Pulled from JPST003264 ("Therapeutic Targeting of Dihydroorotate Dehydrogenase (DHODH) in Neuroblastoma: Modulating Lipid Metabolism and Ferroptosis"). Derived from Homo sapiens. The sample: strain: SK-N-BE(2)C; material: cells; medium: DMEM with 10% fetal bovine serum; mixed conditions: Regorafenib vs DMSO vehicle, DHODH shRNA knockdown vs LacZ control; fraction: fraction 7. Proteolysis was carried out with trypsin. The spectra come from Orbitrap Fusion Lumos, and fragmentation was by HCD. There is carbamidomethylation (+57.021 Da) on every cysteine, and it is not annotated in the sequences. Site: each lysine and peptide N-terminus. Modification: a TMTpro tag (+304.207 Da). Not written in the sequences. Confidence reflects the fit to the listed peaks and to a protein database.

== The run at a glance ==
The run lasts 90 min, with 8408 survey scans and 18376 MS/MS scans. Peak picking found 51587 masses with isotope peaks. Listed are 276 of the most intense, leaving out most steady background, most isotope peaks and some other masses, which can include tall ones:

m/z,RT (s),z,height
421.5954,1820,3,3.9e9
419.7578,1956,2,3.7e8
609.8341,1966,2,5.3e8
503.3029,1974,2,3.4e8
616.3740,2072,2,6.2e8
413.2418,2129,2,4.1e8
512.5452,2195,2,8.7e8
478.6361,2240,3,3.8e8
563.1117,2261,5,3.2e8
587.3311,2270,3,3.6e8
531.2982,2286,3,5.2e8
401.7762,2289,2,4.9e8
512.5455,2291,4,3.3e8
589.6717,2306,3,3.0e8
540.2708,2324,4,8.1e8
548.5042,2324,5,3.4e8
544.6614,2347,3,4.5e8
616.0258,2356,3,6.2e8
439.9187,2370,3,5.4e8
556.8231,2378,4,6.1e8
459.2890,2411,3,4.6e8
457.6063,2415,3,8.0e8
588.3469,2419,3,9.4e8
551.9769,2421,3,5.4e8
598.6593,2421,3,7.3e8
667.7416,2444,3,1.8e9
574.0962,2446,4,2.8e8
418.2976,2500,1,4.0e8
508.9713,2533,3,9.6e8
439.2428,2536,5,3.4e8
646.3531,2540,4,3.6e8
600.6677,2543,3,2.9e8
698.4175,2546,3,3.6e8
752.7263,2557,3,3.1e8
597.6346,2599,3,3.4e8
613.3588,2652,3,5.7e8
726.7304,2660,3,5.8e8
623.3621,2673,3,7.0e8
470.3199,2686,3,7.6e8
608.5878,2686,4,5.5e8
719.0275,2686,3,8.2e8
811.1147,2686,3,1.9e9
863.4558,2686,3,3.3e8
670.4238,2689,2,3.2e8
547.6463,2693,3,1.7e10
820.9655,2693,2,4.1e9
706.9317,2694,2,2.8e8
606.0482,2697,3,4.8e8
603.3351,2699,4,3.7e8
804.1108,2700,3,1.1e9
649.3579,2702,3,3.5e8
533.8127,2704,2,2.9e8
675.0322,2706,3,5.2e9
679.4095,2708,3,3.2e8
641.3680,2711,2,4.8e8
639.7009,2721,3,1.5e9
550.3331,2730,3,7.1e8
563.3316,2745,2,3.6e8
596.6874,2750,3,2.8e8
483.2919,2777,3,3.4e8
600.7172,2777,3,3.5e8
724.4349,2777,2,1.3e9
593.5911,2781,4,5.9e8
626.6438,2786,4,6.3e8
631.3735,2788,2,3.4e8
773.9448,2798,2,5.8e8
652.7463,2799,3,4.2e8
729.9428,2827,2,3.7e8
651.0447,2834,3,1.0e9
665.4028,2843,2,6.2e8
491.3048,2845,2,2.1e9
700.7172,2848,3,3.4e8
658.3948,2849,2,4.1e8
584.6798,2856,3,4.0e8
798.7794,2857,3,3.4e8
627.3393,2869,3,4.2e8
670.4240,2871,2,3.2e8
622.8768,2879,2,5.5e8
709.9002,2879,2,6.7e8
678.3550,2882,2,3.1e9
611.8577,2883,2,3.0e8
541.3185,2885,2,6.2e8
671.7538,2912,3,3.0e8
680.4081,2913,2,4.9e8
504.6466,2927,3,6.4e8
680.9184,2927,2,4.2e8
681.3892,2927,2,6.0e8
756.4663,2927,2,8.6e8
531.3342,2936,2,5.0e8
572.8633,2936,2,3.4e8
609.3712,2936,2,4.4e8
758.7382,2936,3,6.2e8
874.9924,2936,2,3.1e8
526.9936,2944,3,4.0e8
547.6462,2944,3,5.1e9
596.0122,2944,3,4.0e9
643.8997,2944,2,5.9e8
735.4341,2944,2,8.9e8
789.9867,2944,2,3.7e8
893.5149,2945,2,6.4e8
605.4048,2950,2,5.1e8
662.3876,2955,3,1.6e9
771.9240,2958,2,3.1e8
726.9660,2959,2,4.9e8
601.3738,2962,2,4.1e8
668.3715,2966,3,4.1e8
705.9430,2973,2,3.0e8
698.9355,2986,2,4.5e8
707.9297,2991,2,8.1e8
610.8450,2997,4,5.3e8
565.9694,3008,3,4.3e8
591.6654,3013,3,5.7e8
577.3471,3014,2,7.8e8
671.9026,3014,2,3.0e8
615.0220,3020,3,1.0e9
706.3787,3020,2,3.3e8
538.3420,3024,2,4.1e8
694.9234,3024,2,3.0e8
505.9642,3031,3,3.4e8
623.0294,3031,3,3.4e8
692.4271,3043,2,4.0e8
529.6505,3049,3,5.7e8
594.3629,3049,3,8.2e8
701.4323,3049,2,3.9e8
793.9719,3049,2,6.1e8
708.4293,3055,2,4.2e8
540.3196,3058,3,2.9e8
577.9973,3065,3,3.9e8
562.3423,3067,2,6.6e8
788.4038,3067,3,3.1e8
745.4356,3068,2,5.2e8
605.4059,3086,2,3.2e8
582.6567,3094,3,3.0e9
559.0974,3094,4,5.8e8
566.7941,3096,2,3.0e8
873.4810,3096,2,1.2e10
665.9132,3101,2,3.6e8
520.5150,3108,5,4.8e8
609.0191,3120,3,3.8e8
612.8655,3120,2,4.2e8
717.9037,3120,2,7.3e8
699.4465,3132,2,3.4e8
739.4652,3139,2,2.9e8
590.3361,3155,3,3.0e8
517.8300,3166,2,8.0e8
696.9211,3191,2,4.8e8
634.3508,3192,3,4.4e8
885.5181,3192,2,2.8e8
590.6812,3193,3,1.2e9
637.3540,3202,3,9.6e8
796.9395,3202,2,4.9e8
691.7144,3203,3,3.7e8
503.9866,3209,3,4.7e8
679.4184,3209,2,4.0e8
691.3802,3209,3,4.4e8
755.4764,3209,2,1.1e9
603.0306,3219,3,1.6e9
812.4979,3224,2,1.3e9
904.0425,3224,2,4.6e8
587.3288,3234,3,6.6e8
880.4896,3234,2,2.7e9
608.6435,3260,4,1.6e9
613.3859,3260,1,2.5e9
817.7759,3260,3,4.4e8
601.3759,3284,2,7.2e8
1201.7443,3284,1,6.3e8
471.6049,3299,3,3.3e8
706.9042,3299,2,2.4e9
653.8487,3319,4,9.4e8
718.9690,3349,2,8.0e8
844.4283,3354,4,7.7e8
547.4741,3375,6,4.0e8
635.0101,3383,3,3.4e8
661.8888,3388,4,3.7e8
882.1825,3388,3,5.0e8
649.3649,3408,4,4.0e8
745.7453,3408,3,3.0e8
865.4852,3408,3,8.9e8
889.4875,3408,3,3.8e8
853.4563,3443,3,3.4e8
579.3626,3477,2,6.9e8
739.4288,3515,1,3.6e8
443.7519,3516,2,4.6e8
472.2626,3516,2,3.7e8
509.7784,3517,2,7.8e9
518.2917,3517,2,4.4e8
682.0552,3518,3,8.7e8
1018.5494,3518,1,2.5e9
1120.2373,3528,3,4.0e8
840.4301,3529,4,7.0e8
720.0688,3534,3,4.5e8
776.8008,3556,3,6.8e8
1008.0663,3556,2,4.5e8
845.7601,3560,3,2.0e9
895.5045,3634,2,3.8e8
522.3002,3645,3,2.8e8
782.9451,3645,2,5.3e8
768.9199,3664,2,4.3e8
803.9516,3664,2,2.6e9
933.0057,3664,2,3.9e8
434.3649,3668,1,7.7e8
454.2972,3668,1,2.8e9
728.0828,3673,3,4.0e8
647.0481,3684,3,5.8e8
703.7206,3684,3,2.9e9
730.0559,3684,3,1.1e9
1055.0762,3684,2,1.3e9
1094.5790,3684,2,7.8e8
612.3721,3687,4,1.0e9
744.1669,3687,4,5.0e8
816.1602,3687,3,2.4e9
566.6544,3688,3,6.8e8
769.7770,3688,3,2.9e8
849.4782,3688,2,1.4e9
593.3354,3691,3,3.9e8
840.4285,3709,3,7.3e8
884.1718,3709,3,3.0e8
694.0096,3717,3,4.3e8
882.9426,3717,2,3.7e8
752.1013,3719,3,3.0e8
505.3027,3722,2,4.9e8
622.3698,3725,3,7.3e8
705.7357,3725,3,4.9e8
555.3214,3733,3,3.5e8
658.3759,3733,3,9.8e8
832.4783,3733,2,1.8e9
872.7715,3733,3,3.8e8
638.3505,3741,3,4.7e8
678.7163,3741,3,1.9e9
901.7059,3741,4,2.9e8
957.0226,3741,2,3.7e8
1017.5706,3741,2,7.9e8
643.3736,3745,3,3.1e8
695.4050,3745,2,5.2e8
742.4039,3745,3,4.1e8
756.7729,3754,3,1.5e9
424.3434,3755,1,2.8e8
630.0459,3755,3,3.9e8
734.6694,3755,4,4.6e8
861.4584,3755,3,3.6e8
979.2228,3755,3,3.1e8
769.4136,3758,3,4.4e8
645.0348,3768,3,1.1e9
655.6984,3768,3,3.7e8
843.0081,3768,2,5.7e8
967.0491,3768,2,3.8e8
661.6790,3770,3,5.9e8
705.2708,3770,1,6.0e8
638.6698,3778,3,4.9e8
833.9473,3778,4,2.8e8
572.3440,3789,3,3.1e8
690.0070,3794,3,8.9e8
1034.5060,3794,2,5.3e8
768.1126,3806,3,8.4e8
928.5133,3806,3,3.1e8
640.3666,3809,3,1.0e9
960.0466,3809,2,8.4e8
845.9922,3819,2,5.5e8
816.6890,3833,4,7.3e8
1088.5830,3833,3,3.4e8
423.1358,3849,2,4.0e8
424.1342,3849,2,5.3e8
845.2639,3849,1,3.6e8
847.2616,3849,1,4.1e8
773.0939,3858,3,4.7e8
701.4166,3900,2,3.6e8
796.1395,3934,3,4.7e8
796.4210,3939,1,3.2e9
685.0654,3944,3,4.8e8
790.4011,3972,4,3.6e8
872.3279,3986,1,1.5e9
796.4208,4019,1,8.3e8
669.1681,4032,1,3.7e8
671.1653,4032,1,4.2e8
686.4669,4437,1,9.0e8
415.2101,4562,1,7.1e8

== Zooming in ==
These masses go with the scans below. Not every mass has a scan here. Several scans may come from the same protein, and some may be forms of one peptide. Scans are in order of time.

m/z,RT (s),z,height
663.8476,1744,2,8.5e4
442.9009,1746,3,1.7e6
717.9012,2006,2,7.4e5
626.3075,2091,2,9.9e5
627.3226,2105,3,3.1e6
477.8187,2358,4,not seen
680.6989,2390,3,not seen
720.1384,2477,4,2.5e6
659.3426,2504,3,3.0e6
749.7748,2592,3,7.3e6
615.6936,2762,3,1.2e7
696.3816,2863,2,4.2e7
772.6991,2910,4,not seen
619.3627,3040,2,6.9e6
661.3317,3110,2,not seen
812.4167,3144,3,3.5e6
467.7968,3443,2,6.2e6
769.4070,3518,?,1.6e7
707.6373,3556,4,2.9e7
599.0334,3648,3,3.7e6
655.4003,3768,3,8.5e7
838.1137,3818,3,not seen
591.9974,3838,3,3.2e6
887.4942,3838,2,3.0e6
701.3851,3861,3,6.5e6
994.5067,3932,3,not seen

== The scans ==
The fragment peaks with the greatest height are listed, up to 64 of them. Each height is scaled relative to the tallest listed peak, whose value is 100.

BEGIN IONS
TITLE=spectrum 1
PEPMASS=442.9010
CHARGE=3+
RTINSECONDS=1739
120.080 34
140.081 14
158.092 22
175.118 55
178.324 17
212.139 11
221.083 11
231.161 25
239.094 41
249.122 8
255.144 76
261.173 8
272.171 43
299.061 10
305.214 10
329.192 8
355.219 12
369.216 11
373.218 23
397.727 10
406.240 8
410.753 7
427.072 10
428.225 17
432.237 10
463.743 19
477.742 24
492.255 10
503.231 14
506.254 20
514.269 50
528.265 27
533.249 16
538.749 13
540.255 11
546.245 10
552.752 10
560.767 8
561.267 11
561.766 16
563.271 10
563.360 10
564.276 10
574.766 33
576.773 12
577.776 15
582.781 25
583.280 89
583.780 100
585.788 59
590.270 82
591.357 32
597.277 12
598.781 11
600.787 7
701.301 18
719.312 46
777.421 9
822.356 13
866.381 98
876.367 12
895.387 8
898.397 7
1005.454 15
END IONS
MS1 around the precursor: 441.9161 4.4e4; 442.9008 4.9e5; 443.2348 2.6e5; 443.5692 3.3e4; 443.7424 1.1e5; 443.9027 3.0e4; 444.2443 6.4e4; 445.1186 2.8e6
Peptide matches:
  RFEGCTPR - 99%
Assigned peaks:
175.118  y1
272.171  y2
373.218  y3
533.249  y4
590.270  y5
719.312  y6
866.381  y7
231.161  b1(2+)
369.216  b3(2+)
397.727  b4(2+)
477.742  b5(2+)
528.265  b6(2+)
158.092  y1-17
255.144  y2-17
701.301  y6-18
591.357  b2-17
777.421  b4-17
120.080  Imm-F
305.214  whole tag

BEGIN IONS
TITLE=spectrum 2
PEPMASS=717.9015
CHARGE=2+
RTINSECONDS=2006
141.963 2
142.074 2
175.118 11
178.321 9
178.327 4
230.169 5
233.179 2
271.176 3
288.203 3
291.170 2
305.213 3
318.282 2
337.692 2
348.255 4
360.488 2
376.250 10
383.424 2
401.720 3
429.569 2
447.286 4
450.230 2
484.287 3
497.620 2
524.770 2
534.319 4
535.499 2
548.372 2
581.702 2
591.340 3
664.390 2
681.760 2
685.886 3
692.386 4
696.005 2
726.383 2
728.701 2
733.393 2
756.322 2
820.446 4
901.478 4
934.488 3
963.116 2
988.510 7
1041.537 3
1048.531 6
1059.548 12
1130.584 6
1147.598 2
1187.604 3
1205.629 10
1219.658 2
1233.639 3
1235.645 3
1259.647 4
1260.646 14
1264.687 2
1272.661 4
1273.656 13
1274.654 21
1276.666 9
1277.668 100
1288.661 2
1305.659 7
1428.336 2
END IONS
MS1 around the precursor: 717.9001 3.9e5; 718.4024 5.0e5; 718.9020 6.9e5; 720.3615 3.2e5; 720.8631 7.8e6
Peptide matches:
  AASGTQNNVLR - 99%
Assigned peaks:
175.118  y1
288.203  y2
901.478  y8
988.510  y9
1059.548  y10
376.250  b1
447.286  b2
534.319  b3
591.340  b4
692.386  b5
820.446  b6
934.488  b7
1048.531  b8
1147.598  b9
271.176  y2-17
484.287  y4-17
726.383  y6-17
1041.537  y10-18
348.255  a1
664.390  a5
305.213  whole tag

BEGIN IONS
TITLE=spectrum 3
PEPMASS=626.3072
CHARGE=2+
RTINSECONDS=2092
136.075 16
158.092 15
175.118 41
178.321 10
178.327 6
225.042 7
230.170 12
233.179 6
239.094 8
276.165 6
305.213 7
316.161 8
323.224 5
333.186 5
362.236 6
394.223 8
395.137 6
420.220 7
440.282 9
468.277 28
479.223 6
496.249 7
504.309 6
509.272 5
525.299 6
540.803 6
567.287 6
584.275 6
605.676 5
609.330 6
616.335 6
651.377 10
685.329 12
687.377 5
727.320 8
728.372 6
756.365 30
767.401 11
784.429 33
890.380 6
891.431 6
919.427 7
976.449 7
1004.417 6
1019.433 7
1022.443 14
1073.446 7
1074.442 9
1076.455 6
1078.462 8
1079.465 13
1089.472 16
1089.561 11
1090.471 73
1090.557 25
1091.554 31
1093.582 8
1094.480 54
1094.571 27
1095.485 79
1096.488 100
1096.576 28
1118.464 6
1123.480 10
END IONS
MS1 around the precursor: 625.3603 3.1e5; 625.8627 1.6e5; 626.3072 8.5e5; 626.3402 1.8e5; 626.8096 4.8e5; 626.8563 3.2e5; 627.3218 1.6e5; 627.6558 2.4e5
Peptide matches:
  GYCAYGTR - 99%
Assigned peaks:
175.118  y1
276.165  y2
333.186  y3
496.249  y4
567.287  y5
727.320  y6
890.380  y7
362.236  b1
525.299  b2
685.329  b3
756.365  b4
919.427  b5
976.449  b6
158.092  y1-17
316.161  y3-17
479.223  y4-17
728.372  a4
891.431  a5
395.137  int YCA
136.075  Imm-Y
305.213  whole tag

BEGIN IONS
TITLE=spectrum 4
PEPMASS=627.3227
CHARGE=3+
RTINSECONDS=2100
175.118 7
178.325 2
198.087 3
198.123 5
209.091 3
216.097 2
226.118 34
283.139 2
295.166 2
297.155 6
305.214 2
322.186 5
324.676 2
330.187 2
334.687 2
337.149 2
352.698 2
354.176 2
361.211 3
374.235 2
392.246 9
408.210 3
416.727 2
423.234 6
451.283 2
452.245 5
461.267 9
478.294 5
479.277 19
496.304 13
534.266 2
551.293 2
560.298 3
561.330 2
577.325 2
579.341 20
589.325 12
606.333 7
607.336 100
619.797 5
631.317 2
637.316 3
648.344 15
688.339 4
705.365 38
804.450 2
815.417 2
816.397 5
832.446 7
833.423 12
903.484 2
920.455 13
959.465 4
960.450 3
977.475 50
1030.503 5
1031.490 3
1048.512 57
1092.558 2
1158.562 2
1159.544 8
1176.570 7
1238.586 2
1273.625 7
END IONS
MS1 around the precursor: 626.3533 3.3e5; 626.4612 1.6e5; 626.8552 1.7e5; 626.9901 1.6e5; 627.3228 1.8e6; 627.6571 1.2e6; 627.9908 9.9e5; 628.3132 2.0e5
Peptide matches:
  SSQPQAGSQGPQTFR - 99%
Assigned peaks:
175.118  y1
322.186  y2
423.234  y3
551.293  y4
648.344  y5
324.676  y5(2+)
705.365  y6
833.423  y7
920.455  y8
977.475  y9
1048.512  y10
1176.570  y11
1273.625  y12
637.316  y12(2+)
392.246  b1
479.277  b2
607.336  b3
832.446  b5
903.484  b6
534.266  y4-17
631.317  y5-17
688.339  y6-17
816.397  y7-17
408.210  y7-18(2+)
959.465  y9-18
960.450  y9-17
1031.490  y10-17
1159.544  y11-17
461.267  b2-18
589.325  b3-18
815.417  b5-17
1030.503  b8-17
1158.562  b9-17
451.283  a2
579.341  a3
804.450  a5
198.087  int SQ-18
198.123  int QP-28
216.097  int SQ
226.118  int QP
283.139  int QGP
297.155  int PQA
354.176  int QPQ
305.214  whole tag

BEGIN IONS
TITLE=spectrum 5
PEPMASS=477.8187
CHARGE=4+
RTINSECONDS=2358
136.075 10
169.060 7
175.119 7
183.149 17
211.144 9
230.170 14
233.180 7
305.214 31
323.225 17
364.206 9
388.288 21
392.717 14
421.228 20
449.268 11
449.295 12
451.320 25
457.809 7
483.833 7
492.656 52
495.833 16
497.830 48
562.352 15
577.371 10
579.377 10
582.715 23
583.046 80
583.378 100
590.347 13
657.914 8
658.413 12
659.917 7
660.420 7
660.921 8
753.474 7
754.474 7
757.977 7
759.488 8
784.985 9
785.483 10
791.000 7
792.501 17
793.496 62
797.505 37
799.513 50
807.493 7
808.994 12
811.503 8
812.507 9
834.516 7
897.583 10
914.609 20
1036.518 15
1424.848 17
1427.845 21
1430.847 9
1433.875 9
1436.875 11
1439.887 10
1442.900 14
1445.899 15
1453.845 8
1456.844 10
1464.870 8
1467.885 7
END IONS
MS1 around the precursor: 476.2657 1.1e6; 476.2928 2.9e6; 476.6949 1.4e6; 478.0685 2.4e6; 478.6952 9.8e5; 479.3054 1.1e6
Peptide matches:
  SGLKPPLRK - 90%
Assigned peaks:
451.320  y1
914.609  y5
457.809  y5(2+)
449.268  b2
562.352  b3
497.830  b4(2+)
897.583  y5-17
449.295  y5-17(2+)
305.214  whole tag

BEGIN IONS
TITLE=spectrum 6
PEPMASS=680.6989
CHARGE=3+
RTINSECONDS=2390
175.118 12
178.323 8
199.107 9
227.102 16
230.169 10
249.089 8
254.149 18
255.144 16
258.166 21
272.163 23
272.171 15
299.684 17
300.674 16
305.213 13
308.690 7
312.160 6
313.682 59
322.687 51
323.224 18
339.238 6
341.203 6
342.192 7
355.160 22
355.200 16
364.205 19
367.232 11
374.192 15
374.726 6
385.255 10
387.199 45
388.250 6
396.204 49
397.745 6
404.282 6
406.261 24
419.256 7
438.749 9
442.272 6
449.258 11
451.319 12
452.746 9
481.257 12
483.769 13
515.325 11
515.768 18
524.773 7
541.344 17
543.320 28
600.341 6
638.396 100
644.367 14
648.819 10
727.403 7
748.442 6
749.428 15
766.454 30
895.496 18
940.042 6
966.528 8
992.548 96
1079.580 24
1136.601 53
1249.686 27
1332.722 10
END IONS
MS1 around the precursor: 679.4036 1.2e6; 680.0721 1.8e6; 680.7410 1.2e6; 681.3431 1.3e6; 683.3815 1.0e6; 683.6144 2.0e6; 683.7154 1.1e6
Peptide matches:
  THTM[Oxidation]LGSPEQPGVIPR - 99%
Assigned peaks:
175.118  y1
272.171  y2
385.255  y3
541.344  y5
638.396  y6
766.454  y7
895.496  y8
992.548  y9
1079.580  y10
1136.601  y11
1249.686  y12
406.261  b1
543.320  b2
272.163  b2(2+)
644.367  b3
322.687  b3(2+)
396.204  b4(2+)
452.746  b5(2+)
481.257  b6(2+)
524.773  b7(2+)
255.144  y2-17
749.428  y7-17
1332.722  y13-64
313.682  b3-18(2+)
727.403  b4-64
387.199  b4-18(2+)
515.768  b7-18(2+)
515.325  a2
199.107  int PE-28
227.102  int PE
249.089  int TM[Oxidation]
254.149  int PGV
355.160  int PEQ
367.232  int PGVI
305.213  whole tag

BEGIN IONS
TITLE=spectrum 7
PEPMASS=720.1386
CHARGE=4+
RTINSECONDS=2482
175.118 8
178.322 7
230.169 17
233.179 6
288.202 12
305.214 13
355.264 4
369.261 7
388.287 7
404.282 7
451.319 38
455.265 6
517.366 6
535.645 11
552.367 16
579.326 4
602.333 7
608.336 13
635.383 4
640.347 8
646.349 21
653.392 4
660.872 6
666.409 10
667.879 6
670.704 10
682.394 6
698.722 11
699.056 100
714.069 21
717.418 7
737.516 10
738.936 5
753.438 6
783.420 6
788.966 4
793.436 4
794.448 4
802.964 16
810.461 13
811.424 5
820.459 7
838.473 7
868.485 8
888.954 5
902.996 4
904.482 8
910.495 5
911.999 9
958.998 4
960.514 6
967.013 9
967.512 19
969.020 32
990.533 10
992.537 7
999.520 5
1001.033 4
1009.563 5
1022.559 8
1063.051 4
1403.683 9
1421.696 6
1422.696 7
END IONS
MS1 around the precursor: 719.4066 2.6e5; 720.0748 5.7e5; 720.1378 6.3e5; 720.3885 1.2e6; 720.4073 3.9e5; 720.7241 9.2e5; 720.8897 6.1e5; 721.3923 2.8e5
Peptide matches:
  KPDREEIQMSNMGSNTK - 99%
Assigned peaks:
451.319  y1
552.367  y2
666.409  y3
753.438  y4
810.461  y5
737.516  b1
369.261  b1(2+)
682.394  b6(2+)
455.265  b6(3+)
738.936  b7(2+)
802.964  b8(2+)
535.645  b8(3+)
868.485  b9(2+)
579.326  b9(3+)
911.999  b10(2+)
608.336  b10(3+)
969.020  b11(2+)
646.349  b11(3+)
1063.051  b13(2+)
793.436  y5-17
794.448  b8-17(2+)
902.996  b10-18(2+)
960.514  b11-17(2+)
305.214  whole tag

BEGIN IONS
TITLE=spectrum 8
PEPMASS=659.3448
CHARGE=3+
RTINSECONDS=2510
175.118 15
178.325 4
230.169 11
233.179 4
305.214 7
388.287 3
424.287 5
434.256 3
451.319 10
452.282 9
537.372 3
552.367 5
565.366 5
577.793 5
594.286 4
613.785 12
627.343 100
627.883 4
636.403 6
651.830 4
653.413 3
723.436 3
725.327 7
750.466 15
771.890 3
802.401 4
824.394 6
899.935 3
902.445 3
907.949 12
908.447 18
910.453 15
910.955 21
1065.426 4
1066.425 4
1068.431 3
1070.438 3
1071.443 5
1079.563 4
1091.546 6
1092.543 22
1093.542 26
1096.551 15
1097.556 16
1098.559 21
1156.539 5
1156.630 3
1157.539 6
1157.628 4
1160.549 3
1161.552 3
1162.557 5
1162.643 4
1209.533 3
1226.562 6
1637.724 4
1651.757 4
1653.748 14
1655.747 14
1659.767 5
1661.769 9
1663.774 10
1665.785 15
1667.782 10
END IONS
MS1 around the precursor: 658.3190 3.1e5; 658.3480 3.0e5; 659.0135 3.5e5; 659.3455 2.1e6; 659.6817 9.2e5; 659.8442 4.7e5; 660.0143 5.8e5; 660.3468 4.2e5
Peptide matches:
  ECMVMRDPTTK - 99%
Assigned peaks:
451.319  y1
552.367  y2
653.413  y3
750.466  y4
771.890  y10(2+)
434.256  b1
594.286  b2
725.327  b3
824.394  b4
1226.562  b7
613.785  b7(2+)
1209.533  b7-17
305.214  whole tag

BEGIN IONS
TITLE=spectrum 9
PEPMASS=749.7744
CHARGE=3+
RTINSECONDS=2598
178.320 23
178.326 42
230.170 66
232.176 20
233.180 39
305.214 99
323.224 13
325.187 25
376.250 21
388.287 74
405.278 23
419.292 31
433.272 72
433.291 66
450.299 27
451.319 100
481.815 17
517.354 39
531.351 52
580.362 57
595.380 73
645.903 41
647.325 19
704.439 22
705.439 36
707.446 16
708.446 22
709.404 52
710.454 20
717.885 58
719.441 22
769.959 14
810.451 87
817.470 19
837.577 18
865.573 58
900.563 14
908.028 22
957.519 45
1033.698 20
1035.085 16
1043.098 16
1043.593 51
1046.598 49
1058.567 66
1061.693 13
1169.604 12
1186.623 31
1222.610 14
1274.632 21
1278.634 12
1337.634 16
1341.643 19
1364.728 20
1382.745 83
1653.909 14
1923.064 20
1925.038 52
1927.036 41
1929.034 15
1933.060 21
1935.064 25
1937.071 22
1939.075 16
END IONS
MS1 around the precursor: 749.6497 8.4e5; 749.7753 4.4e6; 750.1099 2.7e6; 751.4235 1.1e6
Peptide matches:
  QKPVQTFTEEK - 99%
Assigned peaks:
451.319  y1
580.362  y2
709.404  y3
810.451  y4
957.519  y5
1058.567  y6
1186.623  y7
1382.745  y9
908.028  y10(2+)
433.272  b1
865.573  b2
433.291  b2(2+)
481.815  b3(2+)
1061.693  b4
531.351  b4(2+)
595.380  b5(2+)
645.903  b6(2+)
719.441  b7(2+)
769.959  b8(2+)
1169.604  y7-17
1364.728  y9-18
405.278  a1
837.577  a2
1033.698  a4
325.187  int PVQ
305.214  whole tag

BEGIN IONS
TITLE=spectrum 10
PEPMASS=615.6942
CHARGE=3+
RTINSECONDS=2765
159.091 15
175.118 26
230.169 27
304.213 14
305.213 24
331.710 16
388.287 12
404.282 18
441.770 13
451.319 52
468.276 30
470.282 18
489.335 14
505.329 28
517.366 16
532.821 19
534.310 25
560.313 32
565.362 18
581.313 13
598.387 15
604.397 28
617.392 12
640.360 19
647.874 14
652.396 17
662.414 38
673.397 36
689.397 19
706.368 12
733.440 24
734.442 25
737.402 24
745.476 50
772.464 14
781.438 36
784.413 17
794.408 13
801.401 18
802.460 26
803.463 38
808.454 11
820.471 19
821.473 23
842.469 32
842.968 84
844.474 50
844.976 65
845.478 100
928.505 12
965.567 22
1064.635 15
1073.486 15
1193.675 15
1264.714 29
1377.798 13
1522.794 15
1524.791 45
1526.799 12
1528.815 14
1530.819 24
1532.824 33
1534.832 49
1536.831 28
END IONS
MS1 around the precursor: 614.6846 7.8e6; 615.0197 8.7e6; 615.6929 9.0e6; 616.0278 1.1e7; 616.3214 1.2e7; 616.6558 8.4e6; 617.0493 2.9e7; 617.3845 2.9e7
Peptide matches:
  YLAEVATGEKR - 99%
Assigned peaks:
175.118  y1
304.213  y2(2+)
965.567  y6
1064.635  y7
532.821  y7(2+)
1193.675  y8
1264.714  y9
1377.798  y10
689.397  y10(2+)
468.276  b1
652.396  b3
781.438  b4
305.213  whole tag

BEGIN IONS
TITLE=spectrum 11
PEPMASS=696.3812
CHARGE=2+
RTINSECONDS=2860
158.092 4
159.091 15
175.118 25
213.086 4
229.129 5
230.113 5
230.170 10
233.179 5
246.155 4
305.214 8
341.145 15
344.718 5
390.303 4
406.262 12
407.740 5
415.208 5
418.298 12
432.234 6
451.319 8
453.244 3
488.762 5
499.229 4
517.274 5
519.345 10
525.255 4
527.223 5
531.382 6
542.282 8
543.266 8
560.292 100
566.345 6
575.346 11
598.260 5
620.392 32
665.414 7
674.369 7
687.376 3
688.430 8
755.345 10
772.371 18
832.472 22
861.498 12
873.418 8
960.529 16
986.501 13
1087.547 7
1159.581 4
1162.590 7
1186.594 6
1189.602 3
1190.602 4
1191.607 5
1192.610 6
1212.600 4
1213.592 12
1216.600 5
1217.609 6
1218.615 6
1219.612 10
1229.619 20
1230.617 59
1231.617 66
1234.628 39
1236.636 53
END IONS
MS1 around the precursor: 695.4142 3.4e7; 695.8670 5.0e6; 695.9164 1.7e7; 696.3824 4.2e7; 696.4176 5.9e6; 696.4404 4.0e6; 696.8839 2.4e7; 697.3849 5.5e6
Peptide matches:
  TLTPDQWAR - 99%
Assigned peaks:
175.118  y1
246.155  y2
432.234  y3
560.292  y4
772.371  y6
873.418  y7
986.501  y8
406.262  b1
519.345  b2
620.392  b3
832.472  b5
960.529  b6
158.092  y1-17
229.129  y2-17
415.208  y3-17
542.282  y4-18
543.266  y4-17
755.345  y6-17
687.376  precursor-18(2+)
341.145  int PDQ
527.223  int PDQW
598.260  int PDQWA
159.091  Imm-W
305.214  whole tag

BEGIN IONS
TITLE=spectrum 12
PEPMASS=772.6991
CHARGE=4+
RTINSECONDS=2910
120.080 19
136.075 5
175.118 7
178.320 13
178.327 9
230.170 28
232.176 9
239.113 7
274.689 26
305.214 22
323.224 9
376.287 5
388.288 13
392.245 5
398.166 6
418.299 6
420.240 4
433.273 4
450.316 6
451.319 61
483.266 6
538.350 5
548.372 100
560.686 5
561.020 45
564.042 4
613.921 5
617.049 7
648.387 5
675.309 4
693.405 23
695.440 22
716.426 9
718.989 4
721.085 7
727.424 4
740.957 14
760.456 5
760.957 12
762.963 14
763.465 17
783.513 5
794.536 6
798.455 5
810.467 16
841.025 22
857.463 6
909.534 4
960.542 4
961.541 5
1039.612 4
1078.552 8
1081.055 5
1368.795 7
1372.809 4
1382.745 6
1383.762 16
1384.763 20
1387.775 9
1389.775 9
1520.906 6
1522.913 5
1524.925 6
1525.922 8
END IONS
Peptide matches:
  GKKPIEDPANDTVDFPK - 99%
Assigned peaks:
451.319  y1
548.372  y2
274.689  y2(2+)
695.440  y3
810.467  y4
909.534  y5
794.536  b2
613.921  b3(2+)
718.989  b5(2+)
783.513  b6(2+)
841.025  b7(2+)
561.020  b7(3+)
617.049  b9(3+)
1039.612  b11(2+)
693.405  b11(3+)
798.455  b14(3+)
398.166  int DPAN
120.080  Imm-F
305.214  whole tag

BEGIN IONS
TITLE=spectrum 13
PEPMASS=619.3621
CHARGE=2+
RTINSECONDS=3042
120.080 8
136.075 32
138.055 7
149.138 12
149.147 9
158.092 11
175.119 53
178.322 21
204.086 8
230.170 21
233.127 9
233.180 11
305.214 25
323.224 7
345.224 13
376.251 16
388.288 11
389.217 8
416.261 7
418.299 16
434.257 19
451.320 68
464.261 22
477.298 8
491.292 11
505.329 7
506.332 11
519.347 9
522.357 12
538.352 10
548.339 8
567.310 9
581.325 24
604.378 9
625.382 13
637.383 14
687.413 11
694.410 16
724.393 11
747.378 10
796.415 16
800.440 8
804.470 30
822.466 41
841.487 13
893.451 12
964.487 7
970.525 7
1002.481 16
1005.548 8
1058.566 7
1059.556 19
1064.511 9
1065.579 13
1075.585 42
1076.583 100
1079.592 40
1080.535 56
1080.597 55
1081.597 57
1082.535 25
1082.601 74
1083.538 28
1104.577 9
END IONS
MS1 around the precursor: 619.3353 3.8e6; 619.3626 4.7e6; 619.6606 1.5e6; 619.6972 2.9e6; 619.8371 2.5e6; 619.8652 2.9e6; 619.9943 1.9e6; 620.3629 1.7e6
Peptide matches:
  EFIQLAGR - 98%
Assigned peaks:
175.119  y1
416.261  y4
804.470  y7
434.257  b1
581.325  b2
694.410  b3
822.466  b4
158.092  y1-17
120.080  Imm-F
305.214  whole tag

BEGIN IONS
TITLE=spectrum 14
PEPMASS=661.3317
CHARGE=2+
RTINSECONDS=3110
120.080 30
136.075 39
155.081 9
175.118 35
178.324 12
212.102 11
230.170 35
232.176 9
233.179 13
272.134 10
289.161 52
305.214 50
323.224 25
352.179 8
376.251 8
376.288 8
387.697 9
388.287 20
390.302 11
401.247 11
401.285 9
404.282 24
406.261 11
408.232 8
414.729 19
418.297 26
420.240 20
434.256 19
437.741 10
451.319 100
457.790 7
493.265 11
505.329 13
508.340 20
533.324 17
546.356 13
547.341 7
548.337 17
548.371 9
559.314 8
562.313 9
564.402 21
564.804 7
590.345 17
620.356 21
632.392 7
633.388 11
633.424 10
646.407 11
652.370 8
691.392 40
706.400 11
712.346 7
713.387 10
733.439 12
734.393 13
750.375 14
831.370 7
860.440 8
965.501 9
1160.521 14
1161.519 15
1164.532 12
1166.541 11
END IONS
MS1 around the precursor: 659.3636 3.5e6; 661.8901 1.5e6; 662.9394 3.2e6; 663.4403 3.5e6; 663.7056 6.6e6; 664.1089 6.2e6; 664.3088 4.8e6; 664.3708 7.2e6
Peptide matches:
  WGWPSDNR - 90%
Assigned peaks:
175.118  y1
289.161  y2
831.370  y7
734.393  b3
272.134  y2-17
706.400  a3
305.214  whole tag

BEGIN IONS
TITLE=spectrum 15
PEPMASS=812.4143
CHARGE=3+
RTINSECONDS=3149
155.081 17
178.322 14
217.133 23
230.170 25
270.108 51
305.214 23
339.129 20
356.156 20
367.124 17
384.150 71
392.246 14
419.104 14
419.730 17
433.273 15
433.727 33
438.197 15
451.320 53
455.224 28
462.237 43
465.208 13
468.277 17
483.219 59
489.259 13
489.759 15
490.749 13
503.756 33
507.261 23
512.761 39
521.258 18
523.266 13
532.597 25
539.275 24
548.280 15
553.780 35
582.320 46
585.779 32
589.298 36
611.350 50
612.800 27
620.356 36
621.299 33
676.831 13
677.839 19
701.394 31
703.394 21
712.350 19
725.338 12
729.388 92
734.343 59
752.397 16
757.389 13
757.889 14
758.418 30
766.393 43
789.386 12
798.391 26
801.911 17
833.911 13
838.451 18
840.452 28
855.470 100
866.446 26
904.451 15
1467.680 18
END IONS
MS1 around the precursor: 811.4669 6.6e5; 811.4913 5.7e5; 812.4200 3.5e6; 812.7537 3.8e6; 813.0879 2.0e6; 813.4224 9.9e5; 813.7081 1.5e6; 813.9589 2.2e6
Peptide matches:
  YNFHGTAEQDLPFCK - 99%
Assigned peaks:
451.320  y1
611.350  y2
758.418  y3
855.470  y4
468.277  b1
582.320  b2
729.388  b3
866.446  b4
433.727  b4(2+)
462.237  b5(2+)
512.761  b6(2+)
548.280  b7(2+)
612.800  b8(2+)
676.831  b9(2+)
1467.680  b10
734.343  b10(2+)
838.451  y4-17
419.730  y4-17(2+)
503.756  b6-18(2+)
539.275  b7-18(2+)
725.338  b10-18(2+)
701.394  a3
305.214  whole tag

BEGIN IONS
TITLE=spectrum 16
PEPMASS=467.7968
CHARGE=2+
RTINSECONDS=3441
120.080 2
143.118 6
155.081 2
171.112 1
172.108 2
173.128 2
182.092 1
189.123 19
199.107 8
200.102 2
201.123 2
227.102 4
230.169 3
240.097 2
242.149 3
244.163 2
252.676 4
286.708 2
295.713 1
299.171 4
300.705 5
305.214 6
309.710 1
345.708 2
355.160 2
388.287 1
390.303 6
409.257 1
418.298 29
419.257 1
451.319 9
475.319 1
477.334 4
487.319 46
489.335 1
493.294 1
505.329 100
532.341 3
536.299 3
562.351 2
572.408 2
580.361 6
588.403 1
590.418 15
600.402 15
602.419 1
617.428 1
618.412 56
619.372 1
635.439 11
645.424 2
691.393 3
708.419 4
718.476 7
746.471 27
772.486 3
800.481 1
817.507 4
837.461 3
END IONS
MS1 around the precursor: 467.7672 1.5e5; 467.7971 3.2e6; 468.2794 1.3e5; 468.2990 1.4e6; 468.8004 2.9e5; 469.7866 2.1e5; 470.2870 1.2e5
Peptide matches:
  VAGITGL - 45%
  VAGITGI - 45%
Assigned peaks (first sequence):
189.123  y2
475.319  b2
532.341  b3
645.424  b4
746.471  b5
171.112  y2-18
617.428  a4
718.476  a5
305.214  whole tag

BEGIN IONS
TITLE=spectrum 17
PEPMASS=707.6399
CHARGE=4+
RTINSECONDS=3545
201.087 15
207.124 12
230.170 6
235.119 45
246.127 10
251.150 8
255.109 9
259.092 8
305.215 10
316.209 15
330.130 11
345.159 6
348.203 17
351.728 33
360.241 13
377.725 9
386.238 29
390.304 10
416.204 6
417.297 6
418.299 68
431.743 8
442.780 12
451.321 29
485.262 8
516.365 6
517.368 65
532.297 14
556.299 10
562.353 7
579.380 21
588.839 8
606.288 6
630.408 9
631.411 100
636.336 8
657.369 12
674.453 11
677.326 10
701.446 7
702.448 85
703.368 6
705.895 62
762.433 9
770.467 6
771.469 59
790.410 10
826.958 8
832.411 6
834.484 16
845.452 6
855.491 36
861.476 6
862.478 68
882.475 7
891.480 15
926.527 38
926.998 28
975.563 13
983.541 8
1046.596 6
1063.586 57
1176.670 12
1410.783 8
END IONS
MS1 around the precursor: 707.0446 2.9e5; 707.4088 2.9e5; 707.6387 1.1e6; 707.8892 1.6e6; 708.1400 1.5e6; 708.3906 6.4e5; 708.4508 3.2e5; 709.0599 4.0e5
Peptide matches:
  LVNACLAEELPHIHAFEQK - 99%
Assigned peaks:
451.321  y1
579.380  y2
855.491  y4
926.527  y5
1063.586  y6
532.297  y6(2+)
1176.670  y7
588.839  y7(2+)
657.369  y8(2+)
1410.783  y9
705.895  y9(2+)
762.433  y10(2+)
826.958  y11(2+)
891.480  y12(2+)
926.998  y13(2+)
983.541  y14(2+)
418.299  b1
517.368  b2
631.411  b3
702.448  b4
862.478  b5
975.563  b6
1046.596  b7
562.353  y2-17
882.475  y12-18(2+)
845.452  b5-17
390.304  a1
674.453  a4
834.484  a5
201.087  int AE
207.124  int PH-28
235.119  int PH
251.150  int HI
259.092  int EE
330.130  int AEE
345.159  int ACL
348.203  int LPH
485.262  int PHIH
556.299  int PHIHA
703.368  int PHIHAF
305.215  whole tag

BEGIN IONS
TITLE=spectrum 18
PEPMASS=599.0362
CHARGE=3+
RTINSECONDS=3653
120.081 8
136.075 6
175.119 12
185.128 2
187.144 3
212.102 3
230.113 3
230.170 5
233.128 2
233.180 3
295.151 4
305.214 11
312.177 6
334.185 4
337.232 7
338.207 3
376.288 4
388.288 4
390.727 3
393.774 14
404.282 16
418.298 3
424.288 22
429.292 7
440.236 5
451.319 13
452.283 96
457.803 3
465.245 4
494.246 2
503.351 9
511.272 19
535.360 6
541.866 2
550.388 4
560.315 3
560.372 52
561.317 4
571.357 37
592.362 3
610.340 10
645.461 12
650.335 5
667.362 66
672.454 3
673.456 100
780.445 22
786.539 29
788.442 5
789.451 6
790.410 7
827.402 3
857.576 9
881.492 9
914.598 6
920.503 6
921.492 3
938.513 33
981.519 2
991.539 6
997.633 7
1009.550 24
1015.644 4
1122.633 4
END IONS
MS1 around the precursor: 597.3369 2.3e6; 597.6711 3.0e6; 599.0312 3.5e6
Peptide matches:
  VVGLLAGTLGVAQHR - 90%
Assigned peaks:
175.119  y1
312.177  y2
440.236  y3
511.272  y4
610.340  y5
667.362  y6
334.185  y6(2+)
780.445  y7
390.727  y7(2+)
881.492  y8
938.513  y9
1009.550  y10
1122.633  y11
404.282  b1
503.351  b2
560.372  b3
673.456  b4
786.539  b5
857.576  b6
914.598  b7
1015.644  b8
295.151  y2-17
494.246  y4-17
650.335  y6-17
920.503  y9-18
921.492  y9-17
991.539  y10-18
997.633  b8-18
376.288  a1
645.461  a4
185.128  int LA
212.102  int AGT-18
230.113  int AGT
305.214  whole tag

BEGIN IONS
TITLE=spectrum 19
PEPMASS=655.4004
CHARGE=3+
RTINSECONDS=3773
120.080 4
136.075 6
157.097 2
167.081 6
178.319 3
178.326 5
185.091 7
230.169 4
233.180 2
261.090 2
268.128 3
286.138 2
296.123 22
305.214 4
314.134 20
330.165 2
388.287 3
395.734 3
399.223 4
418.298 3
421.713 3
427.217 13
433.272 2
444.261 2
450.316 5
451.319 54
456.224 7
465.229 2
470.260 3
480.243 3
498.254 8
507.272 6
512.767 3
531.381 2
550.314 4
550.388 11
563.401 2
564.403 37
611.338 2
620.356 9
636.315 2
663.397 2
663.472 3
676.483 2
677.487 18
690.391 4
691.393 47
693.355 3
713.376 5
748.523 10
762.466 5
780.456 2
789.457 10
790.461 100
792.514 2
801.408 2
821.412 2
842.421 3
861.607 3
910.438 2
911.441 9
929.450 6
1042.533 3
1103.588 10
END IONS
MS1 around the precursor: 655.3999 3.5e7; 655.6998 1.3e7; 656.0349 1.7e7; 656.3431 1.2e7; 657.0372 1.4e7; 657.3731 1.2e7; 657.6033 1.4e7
Peptide matches:
  SDLAVPSELALLK - 99%
Assigned peaks:
451.319  y1
564.403  y2
677.487  y3
748.523  y4
861.607  y5
507.272  b2
620.356  b3
691.393  b4
790.461  b5
1103.588  b8
663.397  a4
762.466  a5
157.097  int PS-28
167.081  int PS-18
185.091  int PS
296.123  int PSE-18
314.134  int PSE
330.165  int SEL
399.223  int DLAV
427.217  int PSEL
498.254  int PSELA
611.338  int PSELAL
305.214  whole tag

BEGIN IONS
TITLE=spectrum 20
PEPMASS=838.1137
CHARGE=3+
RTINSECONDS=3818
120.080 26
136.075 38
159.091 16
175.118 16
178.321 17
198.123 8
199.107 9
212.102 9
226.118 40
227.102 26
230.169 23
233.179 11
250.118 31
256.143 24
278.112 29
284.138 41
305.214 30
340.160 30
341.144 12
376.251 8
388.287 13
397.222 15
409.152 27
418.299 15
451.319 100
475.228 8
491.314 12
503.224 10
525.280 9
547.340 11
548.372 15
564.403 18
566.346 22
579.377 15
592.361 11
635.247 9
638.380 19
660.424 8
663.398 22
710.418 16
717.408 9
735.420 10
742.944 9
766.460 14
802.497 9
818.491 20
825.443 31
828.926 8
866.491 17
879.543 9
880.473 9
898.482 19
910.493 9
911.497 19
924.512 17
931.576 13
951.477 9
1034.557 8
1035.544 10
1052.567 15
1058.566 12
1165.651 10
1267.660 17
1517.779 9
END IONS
Peptide matches:
  EILSALYSPM[Oxidation]DIQVLSQER - 65%
  AFGSPFGLEEPQWVPDK - 5%
  something unlisted - 30%
Assigned peaks (first sequence):
175.118  y1
547.340  b2
660.424  b3
818.491  b5
931.576  b6
1267.660  y11-64
136.075  Imm-Y
305.214  whole tag

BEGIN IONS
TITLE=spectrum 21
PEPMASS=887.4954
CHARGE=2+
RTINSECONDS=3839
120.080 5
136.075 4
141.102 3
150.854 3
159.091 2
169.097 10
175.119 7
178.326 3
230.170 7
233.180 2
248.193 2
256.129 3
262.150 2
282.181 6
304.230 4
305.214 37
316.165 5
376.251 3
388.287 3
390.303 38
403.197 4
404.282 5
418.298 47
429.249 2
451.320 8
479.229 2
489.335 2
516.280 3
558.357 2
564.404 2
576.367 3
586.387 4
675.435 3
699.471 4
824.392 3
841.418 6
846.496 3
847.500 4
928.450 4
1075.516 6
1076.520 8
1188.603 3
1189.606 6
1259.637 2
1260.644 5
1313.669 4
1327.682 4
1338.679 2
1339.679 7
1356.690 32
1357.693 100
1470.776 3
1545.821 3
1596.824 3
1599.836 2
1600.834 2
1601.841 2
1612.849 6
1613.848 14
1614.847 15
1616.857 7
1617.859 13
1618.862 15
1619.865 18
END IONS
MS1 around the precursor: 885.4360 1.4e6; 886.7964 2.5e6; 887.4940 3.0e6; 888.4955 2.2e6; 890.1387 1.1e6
Peptide matches:
  IPAIFSPAFYTSR - 99%
Assigned peaks:
175.119  y1
262.150  y2
841.418  y7
928.450  y8
1075.516  y9
1188.603  y10
1259.637  y11
1356.690  y12
418.298  b1
586.387  b3
699.471  b4
824.392  y7-17
1338.679  y12-18
390.303  a1
256.129  int SPA
282.181  int PAI
316.165  int PAF
403.197  int FSPA
429.249  int PAIF
479.229  int PAFY
516.280  int PAIFS
120.080  Imm-F
136.075  Imm-Y
305.214  whole tag
1076.520  y9 13C

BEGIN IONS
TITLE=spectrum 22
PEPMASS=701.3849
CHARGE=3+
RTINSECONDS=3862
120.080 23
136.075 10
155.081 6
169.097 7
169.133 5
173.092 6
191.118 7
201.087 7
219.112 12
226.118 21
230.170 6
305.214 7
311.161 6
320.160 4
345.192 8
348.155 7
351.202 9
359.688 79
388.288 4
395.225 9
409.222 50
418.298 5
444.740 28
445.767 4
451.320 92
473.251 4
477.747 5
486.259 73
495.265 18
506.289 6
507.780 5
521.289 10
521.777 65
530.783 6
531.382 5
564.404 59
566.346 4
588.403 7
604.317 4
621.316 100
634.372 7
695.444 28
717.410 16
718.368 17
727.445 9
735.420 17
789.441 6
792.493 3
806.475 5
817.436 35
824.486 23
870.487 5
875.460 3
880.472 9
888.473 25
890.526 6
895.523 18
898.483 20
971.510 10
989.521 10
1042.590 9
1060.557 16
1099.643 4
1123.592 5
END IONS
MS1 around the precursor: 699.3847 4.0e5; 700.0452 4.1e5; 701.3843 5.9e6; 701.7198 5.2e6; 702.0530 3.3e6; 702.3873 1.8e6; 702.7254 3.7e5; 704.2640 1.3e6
Peptide matches:
  SNDPVATAFAEMLK - 99%
Assigned peaks:
451.320  y1
564.404  y2
695.444  y3
824.486  y4
895.523  y5
1042.590  y6
506.289  b2
621.316  b3
718.368  b4
817.436  b5
888.473  b6
989.521  b7
1060.557  b8
806.475  y4-18
971.510  b7-18
789.441  a5
155.081  int AT-18
173.092  int AT
191.118  int AF-28
201.087  int AE
219.112  int AF
320.160  int TAF
348.155  int FAE
120.080  Imm-F
305.214  whole tag

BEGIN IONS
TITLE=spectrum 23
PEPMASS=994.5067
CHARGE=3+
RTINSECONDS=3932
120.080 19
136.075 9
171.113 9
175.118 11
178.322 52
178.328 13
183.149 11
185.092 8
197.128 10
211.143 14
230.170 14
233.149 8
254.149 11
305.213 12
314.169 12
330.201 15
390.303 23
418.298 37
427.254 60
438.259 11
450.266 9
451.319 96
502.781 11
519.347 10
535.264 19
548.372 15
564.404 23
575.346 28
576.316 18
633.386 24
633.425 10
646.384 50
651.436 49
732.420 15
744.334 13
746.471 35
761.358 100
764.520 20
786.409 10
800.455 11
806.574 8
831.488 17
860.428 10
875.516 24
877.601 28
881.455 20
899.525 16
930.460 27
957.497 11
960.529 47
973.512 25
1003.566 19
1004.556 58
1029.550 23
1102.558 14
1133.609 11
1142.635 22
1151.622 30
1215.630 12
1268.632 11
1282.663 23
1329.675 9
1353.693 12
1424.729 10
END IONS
Peptide matches:
  LTNLEEFMAANNNLELVPESLCR - 99%
Assigned peaks:
175.118  y1
535.264  y4
761.358  y6
860.428  y7
973.512  y8
1102.558  y9
1215.630  y10
1329.675  y11
418.298  b1
519.347  b2
633.386  b3
746.471  b4
875.516  b5
1004.556  b6
1151.622  b7
1282.663  b8
1353.693  b9
1424.729  b10
744.334  y6-17
1133.609  b7-18
390.303  a1
120.080  Imm-F
305.213  whole tag

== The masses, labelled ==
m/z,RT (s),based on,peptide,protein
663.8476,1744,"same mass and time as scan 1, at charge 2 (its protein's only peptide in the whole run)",RFEGCTPR,OGFOD3 (rests on one peptide)
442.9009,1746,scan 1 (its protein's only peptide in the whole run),RFEGCTPR,OGFOD3 (rests on one peptide)
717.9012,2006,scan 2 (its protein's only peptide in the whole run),AASGTQNNVLR,C7 (rests on one peptide)
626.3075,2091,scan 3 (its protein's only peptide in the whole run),GYCAYGTR,MKRN2 (rests on one peptide)
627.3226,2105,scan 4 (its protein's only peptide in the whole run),SSQPQAGSQGPQTFR,PPIL2 (rests on one peptide)
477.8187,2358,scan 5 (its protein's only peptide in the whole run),SGLKPPLRK,TACC3 (rests on one peptide)
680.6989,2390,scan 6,THTM[Oxidation]LGSPEQPGVIPR,KIF22
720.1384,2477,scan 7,KPDREEIQMSNMGSNTK,CTNND1
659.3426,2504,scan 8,ECMVMRDPTTK,MSI2
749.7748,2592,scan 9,QKPVQTFTEEK,TMOD3
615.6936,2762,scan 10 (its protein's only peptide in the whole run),YLAEVATGEKR,YWHAG (rests on one peptide)
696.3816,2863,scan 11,TLTPDQWAR,BOLA2
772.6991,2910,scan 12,GKKPIEDPANDTVDFPK,CTNND1
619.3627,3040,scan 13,EFIQLAGR,VAC14
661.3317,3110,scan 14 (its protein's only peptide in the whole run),WGWPSDNR,RAMAC (or a close relative) (rests on one peptide)
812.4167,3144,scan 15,YNFHGTAEQDLPFCK,CSK
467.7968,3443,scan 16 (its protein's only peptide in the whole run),VAGITGL (I or L uncertain),MAP4K1 (or a close relative) (rests on one peptide)
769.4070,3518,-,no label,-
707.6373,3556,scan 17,LVNACLAEELPHIHAFEQK,BOLA2
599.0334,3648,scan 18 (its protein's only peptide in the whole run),VVGLLAGTLGVAQHR,DPH2 (rests on one peptide)
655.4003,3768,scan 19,SDLAVPSELALLK,LGALS3BP
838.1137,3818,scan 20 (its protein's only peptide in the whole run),EILSALYSPM[Oxidation]DIQVLSQER (uncertain),"LRP5, if the peptide is right (rests on one peptide)"
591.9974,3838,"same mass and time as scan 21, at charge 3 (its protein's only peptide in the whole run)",IPAIFSPAFYTSR,TRAF2 (rests on one peptide)
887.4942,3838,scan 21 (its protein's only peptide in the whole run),IPAIFSPAFYTSR,TRAF2 (rests on one peptide)
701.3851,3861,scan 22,SNDPVATAFAEMLK,TMOD3
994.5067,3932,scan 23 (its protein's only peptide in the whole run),LTNLEEFMAANNNLELVPESLCR,FLII (rests on one peptide)

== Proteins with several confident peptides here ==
- Scans 7 and 12: 2 peptides of Catenin delta-1 (CTNND1, O60716). These scans cover residues 632-648 and 882-898 of its 968 residues.
- Scans 9 and 22: 2 peptides of Tropomodulin-3 (TMOD3, Q9NYL9). These scans cover residues 102-112 and 239-252 of its 352 residues.
- Scans 11 and 17: 2 peptides of BolA-like protein 2 (BOLA2, Q9H3K6). These scans cover residues 55-82 of its 86 residues.